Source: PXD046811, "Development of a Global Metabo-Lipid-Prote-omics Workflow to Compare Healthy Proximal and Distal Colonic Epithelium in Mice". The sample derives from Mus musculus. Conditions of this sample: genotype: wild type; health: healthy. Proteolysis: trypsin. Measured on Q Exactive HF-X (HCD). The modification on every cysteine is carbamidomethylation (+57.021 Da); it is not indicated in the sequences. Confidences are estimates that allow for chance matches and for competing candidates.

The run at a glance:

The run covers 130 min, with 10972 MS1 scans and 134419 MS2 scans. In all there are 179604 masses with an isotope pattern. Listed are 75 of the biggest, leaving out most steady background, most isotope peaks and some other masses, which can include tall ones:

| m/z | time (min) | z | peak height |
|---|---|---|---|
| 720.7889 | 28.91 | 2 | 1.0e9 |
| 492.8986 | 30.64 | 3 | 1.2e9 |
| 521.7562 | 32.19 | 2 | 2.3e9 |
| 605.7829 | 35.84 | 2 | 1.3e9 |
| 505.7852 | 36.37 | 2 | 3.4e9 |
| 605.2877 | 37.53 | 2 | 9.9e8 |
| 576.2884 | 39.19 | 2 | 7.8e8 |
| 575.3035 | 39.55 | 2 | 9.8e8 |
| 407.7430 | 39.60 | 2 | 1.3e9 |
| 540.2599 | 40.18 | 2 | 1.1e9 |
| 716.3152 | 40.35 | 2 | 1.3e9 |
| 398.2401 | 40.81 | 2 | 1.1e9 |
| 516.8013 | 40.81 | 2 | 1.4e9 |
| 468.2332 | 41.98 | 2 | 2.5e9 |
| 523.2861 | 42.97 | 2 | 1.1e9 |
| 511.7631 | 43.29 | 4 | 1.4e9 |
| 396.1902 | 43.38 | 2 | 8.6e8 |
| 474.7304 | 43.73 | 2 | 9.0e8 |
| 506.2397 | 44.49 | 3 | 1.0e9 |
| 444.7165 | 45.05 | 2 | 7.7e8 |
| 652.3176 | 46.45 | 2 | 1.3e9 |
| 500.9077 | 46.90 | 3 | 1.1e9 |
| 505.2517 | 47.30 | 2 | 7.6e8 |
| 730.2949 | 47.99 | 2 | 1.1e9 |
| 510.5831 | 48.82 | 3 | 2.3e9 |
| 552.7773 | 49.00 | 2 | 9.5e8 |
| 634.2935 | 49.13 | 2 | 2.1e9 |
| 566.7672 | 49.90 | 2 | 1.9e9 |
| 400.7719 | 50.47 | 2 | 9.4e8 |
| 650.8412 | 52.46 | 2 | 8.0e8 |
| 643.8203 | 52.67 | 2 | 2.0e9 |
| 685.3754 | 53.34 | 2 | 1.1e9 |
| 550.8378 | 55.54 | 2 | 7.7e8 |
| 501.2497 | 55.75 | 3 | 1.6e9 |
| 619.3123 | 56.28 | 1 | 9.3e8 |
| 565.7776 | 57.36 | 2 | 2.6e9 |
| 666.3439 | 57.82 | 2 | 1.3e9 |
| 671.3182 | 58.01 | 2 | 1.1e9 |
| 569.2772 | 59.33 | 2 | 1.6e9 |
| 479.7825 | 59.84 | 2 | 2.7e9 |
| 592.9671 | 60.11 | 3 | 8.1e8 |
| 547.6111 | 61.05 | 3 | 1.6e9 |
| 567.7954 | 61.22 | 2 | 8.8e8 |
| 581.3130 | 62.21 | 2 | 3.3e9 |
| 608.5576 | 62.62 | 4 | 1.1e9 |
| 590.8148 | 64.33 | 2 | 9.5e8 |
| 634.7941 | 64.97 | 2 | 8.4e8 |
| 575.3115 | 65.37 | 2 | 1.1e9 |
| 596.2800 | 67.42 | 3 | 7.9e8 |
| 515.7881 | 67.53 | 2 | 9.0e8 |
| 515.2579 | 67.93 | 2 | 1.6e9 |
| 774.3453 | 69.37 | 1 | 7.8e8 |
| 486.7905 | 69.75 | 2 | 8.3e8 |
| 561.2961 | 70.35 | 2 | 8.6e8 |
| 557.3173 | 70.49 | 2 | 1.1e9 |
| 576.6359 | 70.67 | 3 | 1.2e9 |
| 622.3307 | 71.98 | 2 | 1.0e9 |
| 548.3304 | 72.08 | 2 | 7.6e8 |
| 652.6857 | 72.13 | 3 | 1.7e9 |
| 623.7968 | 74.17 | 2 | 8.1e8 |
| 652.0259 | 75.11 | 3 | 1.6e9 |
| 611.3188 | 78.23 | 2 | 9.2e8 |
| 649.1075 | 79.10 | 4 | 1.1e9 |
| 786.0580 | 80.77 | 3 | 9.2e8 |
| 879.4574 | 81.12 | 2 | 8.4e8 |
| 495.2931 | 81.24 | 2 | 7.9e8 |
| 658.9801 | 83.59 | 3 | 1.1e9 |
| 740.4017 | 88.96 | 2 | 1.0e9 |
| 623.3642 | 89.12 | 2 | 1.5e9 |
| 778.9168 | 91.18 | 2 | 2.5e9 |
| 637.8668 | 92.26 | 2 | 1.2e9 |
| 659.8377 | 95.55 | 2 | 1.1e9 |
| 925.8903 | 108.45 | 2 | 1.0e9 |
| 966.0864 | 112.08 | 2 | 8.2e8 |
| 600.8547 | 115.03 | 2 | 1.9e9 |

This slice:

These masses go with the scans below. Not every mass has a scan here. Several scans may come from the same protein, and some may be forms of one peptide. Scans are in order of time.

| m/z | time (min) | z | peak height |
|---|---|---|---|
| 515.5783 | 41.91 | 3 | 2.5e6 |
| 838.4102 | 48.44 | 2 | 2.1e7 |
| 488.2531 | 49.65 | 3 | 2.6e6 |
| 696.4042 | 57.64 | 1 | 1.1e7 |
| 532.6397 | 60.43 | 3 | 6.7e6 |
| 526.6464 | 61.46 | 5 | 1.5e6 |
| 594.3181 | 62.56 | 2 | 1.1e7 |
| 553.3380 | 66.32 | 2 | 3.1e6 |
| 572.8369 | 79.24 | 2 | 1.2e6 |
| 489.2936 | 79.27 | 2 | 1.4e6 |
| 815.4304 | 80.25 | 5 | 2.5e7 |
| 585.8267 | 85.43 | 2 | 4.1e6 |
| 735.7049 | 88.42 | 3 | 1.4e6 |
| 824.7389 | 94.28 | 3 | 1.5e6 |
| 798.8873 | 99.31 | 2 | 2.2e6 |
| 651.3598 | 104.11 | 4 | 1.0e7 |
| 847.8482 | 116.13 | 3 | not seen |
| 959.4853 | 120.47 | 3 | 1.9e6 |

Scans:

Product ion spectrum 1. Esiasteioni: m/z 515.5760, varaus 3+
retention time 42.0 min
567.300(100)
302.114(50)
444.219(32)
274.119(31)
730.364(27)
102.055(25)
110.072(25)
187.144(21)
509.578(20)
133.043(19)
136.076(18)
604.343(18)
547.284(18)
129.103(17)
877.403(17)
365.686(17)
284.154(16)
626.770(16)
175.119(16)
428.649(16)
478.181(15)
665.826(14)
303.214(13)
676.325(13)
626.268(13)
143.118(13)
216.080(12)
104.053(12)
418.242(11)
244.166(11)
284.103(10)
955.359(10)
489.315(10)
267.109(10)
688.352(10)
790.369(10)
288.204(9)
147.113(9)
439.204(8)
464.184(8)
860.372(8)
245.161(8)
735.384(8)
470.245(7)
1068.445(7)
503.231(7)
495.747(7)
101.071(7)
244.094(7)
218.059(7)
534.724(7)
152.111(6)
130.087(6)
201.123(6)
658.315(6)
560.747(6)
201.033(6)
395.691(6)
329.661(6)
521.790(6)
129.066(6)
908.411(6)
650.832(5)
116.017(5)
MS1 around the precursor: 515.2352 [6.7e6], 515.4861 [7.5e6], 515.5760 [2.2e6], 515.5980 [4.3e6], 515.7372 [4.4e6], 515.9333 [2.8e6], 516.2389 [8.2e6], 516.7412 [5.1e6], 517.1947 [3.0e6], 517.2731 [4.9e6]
Annotated peaks: none made
Suggested sequence: no confident match
A peptide near this m/z would explain some peaks: CGQEEHDVLLSNEEDRK, 4+, precursor 515.24. Ions: 147.113 is y1; 218.059 is b2; 303.214 is y2; 418.242 is y3; 547.284 is y4; 676.325 is y5; 790.369 is y6; 877.403 is y7; 955.359 is b8; 1068.445 is b9

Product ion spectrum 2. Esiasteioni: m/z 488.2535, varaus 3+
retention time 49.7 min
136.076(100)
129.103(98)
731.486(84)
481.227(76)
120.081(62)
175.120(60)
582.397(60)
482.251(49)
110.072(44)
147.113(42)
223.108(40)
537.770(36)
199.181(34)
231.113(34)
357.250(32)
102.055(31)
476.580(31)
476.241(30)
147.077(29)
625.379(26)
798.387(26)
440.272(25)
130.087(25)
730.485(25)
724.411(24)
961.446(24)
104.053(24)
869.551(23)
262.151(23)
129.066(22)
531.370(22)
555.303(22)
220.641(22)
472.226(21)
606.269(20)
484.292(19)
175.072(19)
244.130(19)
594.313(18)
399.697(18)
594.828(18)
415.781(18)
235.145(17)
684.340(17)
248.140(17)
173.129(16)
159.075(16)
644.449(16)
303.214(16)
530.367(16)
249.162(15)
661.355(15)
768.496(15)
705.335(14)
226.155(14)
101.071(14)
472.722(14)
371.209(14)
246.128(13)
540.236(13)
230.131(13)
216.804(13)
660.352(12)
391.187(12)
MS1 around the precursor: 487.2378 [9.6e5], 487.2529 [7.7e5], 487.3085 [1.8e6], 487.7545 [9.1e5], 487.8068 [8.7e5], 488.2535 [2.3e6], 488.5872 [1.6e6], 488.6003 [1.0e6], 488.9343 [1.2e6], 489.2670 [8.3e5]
Annotated peaks: 101.071 is a1; 102.055 is immonium E; 110.072 is immonium H; 120.081 is immonium F; 136.076 is immonium Y; 175.120 is y1; 220.641 is y3^2; 248.140 is a2; 303.214 is y2; 371.209 is b3-H2O; 391.187 is y6-NH3^2; 399.697 is y6^2; 440.272 is y3; 472.226 is y7-H2O^2; 481.227 is y7^2; 482.251 is precursor-H2O^3; 484.292 is b4-H2O; 537.770 is y8^2; 555.303 is y4; 594.313 is y9^2; 684.340 is y5; 798.387 is y6; 961.446 is y7
Suggested sequence: QFLIYNEDHKR 99%
Further peaks fit a co-eluting peptide: SSTTSMTSVPKPLK, 3+, precursor 488.60. Ions: 147.113 is y1; 175.072 is b2; 357.250 is y3; 582.397 is y5; 768.496 is y7; 869.551 is y8

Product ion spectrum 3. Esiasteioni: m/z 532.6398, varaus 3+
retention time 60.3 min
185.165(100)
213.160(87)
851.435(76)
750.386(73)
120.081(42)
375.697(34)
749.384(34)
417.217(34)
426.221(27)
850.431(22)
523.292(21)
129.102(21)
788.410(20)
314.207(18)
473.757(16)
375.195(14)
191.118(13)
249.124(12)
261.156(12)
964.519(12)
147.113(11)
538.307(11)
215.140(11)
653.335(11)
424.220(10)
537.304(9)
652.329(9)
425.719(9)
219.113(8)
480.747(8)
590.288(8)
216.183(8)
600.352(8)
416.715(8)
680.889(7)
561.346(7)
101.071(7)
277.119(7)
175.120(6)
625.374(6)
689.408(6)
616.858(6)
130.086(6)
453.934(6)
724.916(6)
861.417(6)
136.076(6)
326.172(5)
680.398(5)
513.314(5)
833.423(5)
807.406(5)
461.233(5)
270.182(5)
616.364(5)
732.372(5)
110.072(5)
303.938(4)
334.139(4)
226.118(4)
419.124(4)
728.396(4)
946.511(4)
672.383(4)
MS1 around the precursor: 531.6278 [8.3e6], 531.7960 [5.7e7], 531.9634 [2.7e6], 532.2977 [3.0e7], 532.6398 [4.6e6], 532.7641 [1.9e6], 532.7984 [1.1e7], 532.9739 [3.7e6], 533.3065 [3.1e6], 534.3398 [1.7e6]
Annotated peaks: 101.071 is immonium Q; 110.072 is immonium H; 120.081 is immonium F; 129.102 is y1-H2O; 130.086 is y1-NH3; 147.113 is y1; 191.118 is a2; 219.113 is b2; 561.346 is y10^2; 616.364 is y11-H2O^2; 616.858 is y11-NH3^2; 625.374 is y11^2; 680.398 is y12-H2O^2; 680.889 is y12-NH3^2; 689.408 is y12^2; 724.916 is y13^2
Suggested sequence: FAQQSLSLLRPAHK 90%
Further peaks fit a co-eluting peptide: VLTPDLYNK, 2+, precursor 531.80. Ions: 213.160 is b2; 261.156 is y2; 314.207 is b3; 424.220 is y3; 537.304 is y4; 652.329 is y5; 749.384 is y6; 850.431 is y7

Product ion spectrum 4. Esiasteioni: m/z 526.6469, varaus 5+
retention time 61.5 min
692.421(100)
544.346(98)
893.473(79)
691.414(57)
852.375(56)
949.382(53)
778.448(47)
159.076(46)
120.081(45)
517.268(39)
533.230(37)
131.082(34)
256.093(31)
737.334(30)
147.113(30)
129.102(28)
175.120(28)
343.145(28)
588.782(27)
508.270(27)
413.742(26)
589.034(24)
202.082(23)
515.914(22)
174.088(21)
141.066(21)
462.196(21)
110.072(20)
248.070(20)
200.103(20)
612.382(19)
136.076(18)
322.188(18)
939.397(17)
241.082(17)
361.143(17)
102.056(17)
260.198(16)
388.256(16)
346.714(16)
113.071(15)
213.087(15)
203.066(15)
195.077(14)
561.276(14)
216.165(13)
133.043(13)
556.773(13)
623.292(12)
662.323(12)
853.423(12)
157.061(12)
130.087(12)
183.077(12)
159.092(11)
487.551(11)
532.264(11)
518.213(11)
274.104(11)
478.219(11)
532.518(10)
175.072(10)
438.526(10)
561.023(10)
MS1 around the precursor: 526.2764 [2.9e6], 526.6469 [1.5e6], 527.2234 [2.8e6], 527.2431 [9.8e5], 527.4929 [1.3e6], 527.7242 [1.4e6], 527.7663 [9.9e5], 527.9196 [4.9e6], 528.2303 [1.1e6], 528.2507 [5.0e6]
Annotated peaks: 102.056 is a1; 110.072 is immonium H; 159.092 is immonium W; 175.120 is y1; 241.082 is b2-H2O; 556.773 is y9^2; 662.323 is y5
Suggested sequence: EEEDGQWKEEQKLEAHSDWVR isolated at M+1 50%

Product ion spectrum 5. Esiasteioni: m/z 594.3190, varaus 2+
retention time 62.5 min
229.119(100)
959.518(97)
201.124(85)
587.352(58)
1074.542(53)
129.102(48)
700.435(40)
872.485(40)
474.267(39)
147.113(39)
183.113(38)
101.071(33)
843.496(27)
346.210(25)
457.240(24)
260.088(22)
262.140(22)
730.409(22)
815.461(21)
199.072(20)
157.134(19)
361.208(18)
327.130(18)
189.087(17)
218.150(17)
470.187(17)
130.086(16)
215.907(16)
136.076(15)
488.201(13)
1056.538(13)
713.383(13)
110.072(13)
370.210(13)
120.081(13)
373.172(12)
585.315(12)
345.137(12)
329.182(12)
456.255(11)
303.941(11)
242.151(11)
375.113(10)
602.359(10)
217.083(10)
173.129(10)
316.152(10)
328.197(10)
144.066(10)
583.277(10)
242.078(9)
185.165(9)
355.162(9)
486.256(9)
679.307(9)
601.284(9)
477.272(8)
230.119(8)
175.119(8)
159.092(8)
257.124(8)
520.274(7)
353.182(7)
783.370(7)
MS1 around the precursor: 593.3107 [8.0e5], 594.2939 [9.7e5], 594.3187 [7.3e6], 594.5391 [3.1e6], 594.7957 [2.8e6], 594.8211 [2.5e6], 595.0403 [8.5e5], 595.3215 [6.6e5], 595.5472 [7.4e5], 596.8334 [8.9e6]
Annotated peaks: 101.071 is immonium Q; 129.102 is y1-H2O; 130.086 is y1-NH3; 147.113 is y1; 201.124 is a2; 218.150 is y2; 229.119 is b2; 242.078 is int DSG-H2O; 242.151 is int LQ; 257.124 is int QQ; 260.088 is int DSG; 316.152 is b3; 328.197 is y3-H2O; 329.182 is y3-NH3; 346.210 is y3; 355.162 is b4-H2O; 370.210 is int LQQ; 373.172 is b4; 375.113 is int DSGD; 456.255 is y4-H2O; 457.240 is y4-NH3; 470.187 is b5-H2O; 474.267 is y4; 488.201 is b5; 583.277 is b6-H2O; 585.315 is precursor-H2O^2; 587.352 is y5; 601.284 is b6; 700.435 is y6; 815.461 is y7; 872.485 is y8; 959.518 is y9; 1056.538 is y10-H2O; 1074.542 is y10
Suggested sequence: LDSGDLLQQAK 99%

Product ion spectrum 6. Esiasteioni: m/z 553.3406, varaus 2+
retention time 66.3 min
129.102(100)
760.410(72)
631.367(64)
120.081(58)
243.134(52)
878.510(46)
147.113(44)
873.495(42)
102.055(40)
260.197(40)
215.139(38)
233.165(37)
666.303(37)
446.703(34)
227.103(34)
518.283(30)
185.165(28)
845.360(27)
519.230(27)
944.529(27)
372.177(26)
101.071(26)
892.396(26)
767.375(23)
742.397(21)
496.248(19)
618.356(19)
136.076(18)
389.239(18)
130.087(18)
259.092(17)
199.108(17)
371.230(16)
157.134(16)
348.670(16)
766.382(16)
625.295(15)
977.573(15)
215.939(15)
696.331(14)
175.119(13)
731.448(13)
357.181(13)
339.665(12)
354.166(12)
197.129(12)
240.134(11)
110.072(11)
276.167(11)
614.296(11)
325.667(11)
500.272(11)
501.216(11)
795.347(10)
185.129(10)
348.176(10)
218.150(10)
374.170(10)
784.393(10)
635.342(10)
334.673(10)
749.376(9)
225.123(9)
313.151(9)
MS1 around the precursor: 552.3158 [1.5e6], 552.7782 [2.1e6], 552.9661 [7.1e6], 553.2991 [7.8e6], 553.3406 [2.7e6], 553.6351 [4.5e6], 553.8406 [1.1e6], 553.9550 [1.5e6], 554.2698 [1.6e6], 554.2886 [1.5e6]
Annotated peaks: 120.081 is immonium F; 175.119 is y1; 618.356 is y6; 731.448 is y7; 878.510 is y8; 977.573 is y9
Suggested sequence: KVFISLVGSR 90%
Further peaks fit a co-eluting peptide: QKQQEAALELEELK, 3+, precursor 552.97. Ions: 147.113 is y1; 260.197 is y2; 389.239 is y3; 518.283 is y4; 631.367 is y5; 760.410 is y6; 784.393 is b7; 873.495 is y7; 944.529 is y8

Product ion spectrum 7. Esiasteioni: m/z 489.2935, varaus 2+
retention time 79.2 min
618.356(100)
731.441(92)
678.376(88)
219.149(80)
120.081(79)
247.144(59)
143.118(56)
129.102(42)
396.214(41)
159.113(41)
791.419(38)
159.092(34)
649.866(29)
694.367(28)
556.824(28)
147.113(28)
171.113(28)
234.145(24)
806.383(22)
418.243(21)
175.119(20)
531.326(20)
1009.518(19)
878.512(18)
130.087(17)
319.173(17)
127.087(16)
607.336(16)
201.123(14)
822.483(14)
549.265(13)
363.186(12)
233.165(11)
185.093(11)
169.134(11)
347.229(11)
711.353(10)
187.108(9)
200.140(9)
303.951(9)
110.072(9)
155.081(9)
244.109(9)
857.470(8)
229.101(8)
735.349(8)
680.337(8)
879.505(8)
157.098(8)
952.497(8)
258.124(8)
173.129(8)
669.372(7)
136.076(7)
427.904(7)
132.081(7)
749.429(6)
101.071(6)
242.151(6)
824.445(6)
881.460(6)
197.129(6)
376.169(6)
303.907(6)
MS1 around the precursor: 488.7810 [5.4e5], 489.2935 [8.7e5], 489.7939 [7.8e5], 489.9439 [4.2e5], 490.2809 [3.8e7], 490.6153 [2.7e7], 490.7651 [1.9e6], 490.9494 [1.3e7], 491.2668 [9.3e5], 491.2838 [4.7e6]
Against scan 6, the neutral mass is about 128.09 Da lighter. The peaks in common include that scan's y1, y6, y7 and y8.
Annotated peaks: 120.081 is immonium F; 175.119 is y1; 219.149 is a2; 247.144 is b2; 319.173 is y3; 418.243 is y4; 531.326 is y5; 618.356 is y6; 731.441 is y7; 878.512 is y8
Suggested sequence: VFISLVGSR 99%

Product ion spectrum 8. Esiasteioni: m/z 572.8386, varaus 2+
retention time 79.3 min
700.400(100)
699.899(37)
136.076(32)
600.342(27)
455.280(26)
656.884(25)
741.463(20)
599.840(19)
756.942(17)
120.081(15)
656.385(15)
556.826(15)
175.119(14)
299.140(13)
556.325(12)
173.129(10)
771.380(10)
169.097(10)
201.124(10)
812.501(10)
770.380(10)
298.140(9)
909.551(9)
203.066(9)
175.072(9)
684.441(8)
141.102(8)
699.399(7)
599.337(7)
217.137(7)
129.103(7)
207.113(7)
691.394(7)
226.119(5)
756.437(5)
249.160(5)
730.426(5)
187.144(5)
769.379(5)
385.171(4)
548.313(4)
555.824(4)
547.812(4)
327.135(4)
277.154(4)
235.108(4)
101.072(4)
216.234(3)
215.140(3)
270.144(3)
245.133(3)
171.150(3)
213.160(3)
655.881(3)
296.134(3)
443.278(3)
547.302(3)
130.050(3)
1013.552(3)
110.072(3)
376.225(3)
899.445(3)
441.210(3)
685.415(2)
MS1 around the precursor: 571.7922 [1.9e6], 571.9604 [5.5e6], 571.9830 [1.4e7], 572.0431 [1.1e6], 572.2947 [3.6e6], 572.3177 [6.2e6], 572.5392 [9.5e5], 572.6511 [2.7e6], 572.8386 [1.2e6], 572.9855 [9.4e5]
Annotated peaks: 173.129 is a2; 175.119 is y1; 201.124 is b2; 730.426 is y8
Suggested sequence: SLTISIVAGAGR 90%

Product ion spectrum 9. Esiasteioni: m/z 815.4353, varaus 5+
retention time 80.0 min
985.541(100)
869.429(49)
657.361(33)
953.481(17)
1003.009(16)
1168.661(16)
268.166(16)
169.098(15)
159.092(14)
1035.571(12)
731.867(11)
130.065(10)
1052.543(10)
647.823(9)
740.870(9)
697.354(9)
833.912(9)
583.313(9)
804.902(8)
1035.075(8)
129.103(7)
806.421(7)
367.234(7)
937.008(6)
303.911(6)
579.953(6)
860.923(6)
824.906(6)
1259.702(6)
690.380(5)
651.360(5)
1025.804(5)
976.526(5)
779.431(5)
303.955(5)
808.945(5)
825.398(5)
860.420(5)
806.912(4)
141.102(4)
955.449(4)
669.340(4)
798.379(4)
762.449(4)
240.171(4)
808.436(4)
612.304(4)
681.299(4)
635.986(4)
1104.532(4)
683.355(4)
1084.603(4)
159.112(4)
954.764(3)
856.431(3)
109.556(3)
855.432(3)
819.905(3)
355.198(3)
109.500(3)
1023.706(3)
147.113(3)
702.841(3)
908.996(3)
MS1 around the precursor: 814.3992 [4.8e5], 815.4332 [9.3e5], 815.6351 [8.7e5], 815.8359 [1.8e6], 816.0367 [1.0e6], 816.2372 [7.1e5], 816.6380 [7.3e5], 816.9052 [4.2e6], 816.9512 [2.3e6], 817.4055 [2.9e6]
Annotated peaks: 129.103 is y1-H2O; 141.102 is int AP-CO; 147.113 is y1; 159.092 is immonium W; 169.098 is int AP; 268.166 is int PAV; 355.198 is int PGSL; 367.234 is int PAVV; 579.953 is b16^3; 583.313 is int PGSLID; 612.304 is b11^2; 635.986 is b18^3; 647.823 is b12^2; 657.361 is y18^3; 690.380 is y19^3; 697.354 is b13^2; 731.867 is b14-H2O^2; 740.870 is b14^2; 762.449 is y6; 779.431 is b7; 808.436 is y14^2; 808.945 is y14^2 iso1; 824.906 is b15-H2O^2; 825.398 is b15-NH3^2; 833.912 is b15^2; 860.420 is b16-H2O^2; 860.923 is b16-NH3^2; 869.429 is b16^2; 937.008 is y17^2; 953.481 is b18^2; 976.526 is y18-H2O^2; 985.541 is y18^2; 1003.009 is b19^2; 1035.075 is y19^2; 1035.571 is y19^2 iso1; 1052.543 is b20^2; 1084.603 is y20^2; 1168.661 is y22^2; 1259.702 is y11
Suggested sequence: KINNAHTIGCNAVSWAPAVVPGSLIDQPSGQKPNYIKK 90%

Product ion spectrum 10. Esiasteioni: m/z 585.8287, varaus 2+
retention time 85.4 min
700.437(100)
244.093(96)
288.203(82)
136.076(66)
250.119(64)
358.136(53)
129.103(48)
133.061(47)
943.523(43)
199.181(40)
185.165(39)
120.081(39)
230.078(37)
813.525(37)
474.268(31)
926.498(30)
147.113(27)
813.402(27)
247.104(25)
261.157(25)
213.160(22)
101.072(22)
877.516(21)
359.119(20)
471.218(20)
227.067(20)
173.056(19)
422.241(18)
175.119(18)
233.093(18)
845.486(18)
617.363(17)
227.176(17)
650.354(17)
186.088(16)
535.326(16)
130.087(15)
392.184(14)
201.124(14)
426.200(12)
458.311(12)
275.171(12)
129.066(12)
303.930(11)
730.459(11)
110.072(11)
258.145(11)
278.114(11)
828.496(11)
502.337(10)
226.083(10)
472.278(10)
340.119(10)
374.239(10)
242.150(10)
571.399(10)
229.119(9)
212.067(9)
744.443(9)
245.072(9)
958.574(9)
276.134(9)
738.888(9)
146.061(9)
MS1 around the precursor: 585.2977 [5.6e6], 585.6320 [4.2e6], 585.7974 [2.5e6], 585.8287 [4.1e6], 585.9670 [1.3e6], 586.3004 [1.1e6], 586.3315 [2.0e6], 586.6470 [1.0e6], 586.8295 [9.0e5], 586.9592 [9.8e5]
Annotated peaks: 101.072 is immonium Q; 173.056 is b2; 175.119 is y1; 212.067 is b3-H2O; 230.078 is b3; 288.203 is y2; 358.136 is b4; 471.218 is b5; 474.268 is y4; 700.437 is y6; 813.525 is y7
Suggested sequence: N(+0.98)GGQILIADLR 99%

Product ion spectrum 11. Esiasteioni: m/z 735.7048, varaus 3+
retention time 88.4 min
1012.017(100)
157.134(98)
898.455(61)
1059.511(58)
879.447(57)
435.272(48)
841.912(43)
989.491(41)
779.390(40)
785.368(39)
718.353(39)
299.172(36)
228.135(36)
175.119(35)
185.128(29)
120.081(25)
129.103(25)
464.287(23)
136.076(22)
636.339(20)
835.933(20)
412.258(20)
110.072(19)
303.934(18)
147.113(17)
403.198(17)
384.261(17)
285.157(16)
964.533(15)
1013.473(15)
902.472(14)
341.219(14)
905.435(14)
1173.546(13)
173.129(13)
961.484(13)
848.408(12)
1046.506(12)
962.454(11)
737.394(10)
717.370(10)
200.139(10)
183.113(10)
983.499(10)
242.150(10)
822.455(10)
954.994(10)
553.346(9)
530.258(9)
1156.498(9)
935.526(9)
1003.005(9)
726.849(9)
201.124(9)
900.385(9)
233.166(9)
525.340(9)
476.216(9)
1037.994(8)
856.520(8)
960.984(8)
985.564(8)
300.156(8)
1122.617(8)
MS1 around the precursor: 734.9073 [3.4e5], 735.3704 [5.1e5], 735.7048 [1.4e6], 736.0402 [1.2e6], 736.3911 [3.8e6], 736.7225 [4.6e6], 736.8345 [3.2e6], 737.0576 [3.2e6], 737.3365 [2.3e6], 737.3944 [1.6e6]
Annotated peaks: 110.072 is immonium H; 136.076 is immonium Y; 175.119 is y1; 200.139 is a2; 228.135 is b2; 285.157 is b3; 341.219 is int INL; 384.261 is y3-NH3; 718.353 is b7-NH3; 779.390 is y13^2; 835.933 is y14^2; 856.520 is y7; 879.447 is y15^2; 960.984 is y16^2; 961.484 is y16^2 iso1; 985.564 is y8; 989.491 is y17^2; 1037.994 is y18-NH3^2; 1046.506 is y18^2; 1122.617 is y9
Suggested sequence: INGYSISSCTHEEVINLIR 99%

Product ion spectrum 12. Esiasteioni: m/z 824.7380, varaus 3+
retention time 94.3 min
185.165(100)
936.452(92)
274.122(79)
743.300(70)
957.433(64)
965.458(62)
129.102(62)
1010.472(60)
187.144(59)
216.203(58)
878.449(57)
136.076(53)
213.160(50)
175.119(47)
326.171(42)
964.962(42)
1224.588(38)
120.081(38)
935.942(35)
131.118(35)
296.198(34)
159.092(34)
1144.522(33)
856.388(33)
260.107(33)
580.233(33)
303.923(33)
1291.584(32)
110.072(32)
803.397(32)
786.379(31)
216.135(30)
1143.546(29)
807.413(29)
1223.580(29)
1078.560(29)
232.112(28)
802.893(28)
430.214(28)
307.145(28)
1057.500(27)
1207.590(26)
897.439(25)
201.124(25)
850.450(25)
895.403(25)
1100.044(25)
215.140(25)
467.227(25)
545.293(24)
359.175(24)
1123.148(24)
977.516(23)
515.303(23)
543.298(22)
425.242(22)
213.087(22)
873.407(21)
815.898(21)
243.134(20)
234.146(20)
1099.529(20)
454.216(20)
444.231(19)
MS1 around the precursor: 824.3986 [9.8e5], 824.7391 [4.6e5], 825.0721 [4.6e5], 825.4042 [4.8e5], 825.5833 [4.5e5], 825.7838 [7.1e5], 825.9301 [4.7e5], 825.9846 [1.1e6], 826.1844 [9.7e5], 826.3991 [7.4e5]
Annotated peaks: 129.102 is y1-H2O; 136.076 is immonium Y; 159.092 is immonium W; 216.135 is y2-H2O; 234.146 is y2; 274.122 is b2; 430.214 is int CLGV; 444.231 is b4; 515.303 is a5; 543.298 is b5; 580.233 is y5; 743.300 is y6; 856.388 is y7; 957.433 is y8; 964.962 is y17^2; 965.458 is y17^2 iso1; 1099.529 is y20^2; 1143.546 is y10
Suggested sequence: LCLGVPSKTDWASVTLYACDSK isolated at M+1 90%

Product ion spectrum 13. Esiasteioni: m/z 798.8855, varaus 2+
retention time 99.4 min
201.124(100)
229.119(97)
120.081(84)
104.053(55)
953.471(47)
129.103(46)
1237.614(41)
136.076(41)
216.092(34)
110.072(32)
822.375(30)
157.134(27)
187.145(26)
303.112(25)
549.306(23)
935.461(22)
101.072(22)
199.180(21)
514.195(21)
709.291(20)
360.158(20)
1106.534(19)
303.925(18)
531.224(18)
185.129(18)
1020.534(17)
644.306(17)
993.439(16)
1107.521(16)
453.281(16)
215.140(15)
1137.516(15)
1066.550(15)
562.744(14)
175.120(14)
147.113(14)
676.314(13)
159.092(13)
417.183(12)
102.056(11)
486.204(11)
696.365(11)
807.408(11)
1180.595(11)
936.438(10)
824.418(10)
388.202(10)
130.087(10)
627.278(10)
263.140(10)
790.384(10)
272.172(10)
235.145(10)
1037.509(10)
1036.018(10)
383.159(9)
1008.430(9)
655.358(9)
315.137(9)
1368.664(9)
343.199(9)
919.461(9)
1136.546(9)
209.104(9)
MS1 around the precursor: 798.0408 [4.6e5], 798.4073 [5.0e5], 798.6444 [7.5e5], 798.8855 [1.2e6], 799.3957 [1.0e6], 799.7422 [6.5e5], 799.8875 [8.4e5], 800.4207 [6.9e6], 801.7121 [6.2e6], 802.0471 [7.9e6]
Annotated peaks: 101.072 is immonium Q; 102.056 is immonium E; 104.053 is immonium M; 110.072 is immonium H; 157.134 is int AI-CO; 185.129 is int AI; 201.124 is a2; 209.104 is int HA; 229.119 is b2; 303.112 is int MGN; 360.158 is b3; 417.183 is b4; 453.281 is y4; 514.195 is b5-NH3; 531.224 is b5; 627.278 is b6-NH3; 644.306 is b6; 676.314 is y12-NH3^2; 696.365 is y6; 790.384 is precursor-NH3^2; 807.408 is y7-NH3; 824.418 is y7; 935.461 is y8-H2O; 936.438 is y8-NH3; 953.471 is y8; 1066.550 is y9; 1180.595 is y10; 1237.614 is y11; 1368.664 is y12
Suggested sequence: DLMGNIEQNEHAII 99%

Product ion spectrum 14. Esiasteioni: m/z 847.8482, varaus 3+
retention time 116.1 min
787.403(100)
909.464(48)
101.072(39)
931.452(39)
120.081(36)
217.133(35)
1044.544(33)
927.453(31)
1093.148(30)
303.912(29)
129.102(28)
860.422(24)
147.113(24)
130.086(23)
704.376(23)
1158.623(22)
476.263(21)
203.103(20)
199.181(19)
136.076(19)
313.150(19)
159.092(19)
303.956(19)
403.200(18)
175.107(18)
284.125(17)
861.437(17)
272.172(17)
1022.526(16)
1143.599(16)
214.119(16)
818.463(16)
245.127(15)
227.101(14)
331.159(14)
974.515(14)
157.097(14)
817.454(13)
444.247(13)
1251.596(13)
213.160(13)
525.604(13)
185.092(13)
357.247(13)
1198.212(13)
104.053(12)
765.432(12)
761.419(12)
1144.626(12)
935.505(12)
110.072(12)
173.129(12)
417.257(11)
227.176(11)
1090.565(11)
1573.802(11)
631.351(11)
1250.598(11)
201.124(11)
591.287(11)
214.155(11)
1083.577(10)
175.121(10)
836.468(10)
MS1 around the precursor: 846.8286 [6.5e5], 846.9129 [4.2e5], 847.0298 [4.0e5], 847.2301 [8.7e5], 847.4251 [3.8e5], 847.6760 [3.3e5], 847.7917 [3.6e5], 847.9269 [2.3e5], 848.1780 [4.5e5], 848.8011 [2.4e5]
Annotated peaks: 120.081 is immonium F; 129.102 is y1-H2O; 130.086 is y1-NH3; 147.113 is y1; 213.160 is b2; 357.247 is y3; 761.419 is b13^2; 1093.148 is b19^2; 1198.212 is b21^2
Suggested sequence: LVINEPNRLPLFDAIRPLIPLK 60%

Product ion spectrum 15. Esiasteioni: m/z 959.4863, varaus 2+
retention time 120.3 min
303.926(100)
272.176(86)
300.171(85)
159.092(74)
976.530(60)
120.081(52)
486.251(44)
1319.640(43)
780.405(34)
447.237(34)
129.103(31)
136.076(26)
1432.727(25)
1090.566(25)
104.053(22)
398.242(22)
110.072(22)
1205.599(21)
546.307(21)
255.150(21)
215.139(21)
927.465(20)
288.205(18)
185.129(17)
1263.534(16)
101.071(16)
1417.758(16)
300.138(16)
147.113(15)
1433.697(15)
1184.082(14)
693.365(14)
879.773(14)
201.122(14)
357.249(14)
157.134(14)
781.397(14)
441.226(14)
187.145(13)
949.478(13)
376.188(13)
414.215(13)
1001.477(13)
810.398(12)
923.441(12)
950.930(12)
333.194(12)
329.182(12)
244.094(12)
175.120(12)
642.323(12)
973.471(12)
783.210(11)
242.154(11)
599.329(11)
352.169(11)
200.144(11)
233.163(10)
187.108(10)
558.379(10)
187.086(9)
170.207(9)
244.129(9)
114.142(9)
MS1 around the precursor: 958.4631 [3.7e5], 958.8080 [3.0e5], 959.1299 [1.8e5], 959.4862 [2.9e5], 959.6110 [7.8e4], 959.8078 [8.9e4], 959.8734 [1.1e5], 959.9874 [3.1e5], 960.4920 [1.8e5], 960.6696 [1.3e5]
Annotated peaks: 120.081 is immonium F; 129.103 is y1-H2O; 147.113 is y1; 159.092 is immonium W; 187.108 is int VS; 272.176 is a2; 300.171 is b2; 333.194 is y2; 414.215 is int WLN; 447.237 is y3; 486.251 is b3; 546.307 is y4; 599.329 is b4; 693.365 is y5; 780.405 is y6; 810.398 is b6-H2O; 976.530 is y8; 1090.566 is y9; 1205.599 is y10; 1319.640 is y11; 1432.727 is y12
Suggested sequence: WLWLNDNPVSFVNWK 99%

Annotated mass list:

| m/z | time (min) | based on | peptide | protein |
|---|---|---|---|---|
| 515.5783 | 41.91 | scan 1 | no label | - |
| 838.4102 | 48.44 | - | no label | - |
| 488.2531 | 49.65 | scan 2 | QFLIYNEDHKR | Mrc1 |
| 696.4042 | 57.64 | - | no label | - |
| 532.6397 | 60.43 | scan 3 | FAQQSLSLLRPAHK | Naprt |
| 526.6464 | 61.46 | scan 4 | EEEDGQWKEEQKLEAHSDWVR isolated at M+1 (uncertain) | Sec13, if the peptide is right |
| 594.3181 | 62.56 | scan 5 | LDSGDLLQQAK | Naprt |
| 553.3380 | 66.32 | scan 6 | KVFISLVGSR | Ush1c |
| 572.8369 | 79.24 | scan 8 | SLTISIVAGAGR | Ush1c |
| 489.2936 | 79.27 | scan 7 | VFISLVGSR | Ush1c |
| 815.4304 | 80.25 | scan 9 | KINNAHTIGCNAVSWAPAVVPGSLIDQPSGQKPNYIKK | Sec13 |
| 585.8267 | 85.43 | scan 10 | N(+0.98)GGQILIADLR | Sec13 |
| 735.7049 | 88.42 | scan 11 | INGYSISSCTHEEVINLIR | Ush1c |
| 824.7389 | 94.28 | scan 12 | LCLGVPSKTDWASVTLYACDSK isolated at M+1 | Mrc1 |
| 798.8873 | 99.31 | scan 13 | DLMGNIEQNEHAII | Mrc1 |
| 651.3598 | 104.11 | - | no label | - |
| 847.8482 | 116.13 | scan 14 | LVINEPNRLPLFDAIRPLIPLK (uncertain) | Ush1c, if the peptide is right |
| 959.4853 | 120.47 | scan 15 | WLWLNDNPVSFVNWK | Mrc1 |

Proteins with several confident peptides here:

- Scans 2, 12, 13 and 15: 4 peptides of Macrophage mannose receptor 1 (Mrc1, Q61830). These scans cover residues 24-34, 73-94, 1306-1320 and 1443-1456 of its 1456 residues.
- Scans 3 and 5: 2 peptides of Nicotinate phosphoribosyltransferase (Naprt, Q8CC86). These scans cover residues 319-329 and 496-509 of its 538 residues.
- Scans 6, 7, 8 and 11: 4 peptides of Harmonin (Ush1c, Q9ES64). These scans cover residues 137-155, 211-220 and 283-294 of its 910 residues. Scan 14 may belong here too.
- Scans 9 and 10: 2 peptides of Protein SEC13 homolog (Sec13, Q9D1M0). These scans cover residues 44-54 and 144-181 of its 322 residues. Scan 4 may belong here too.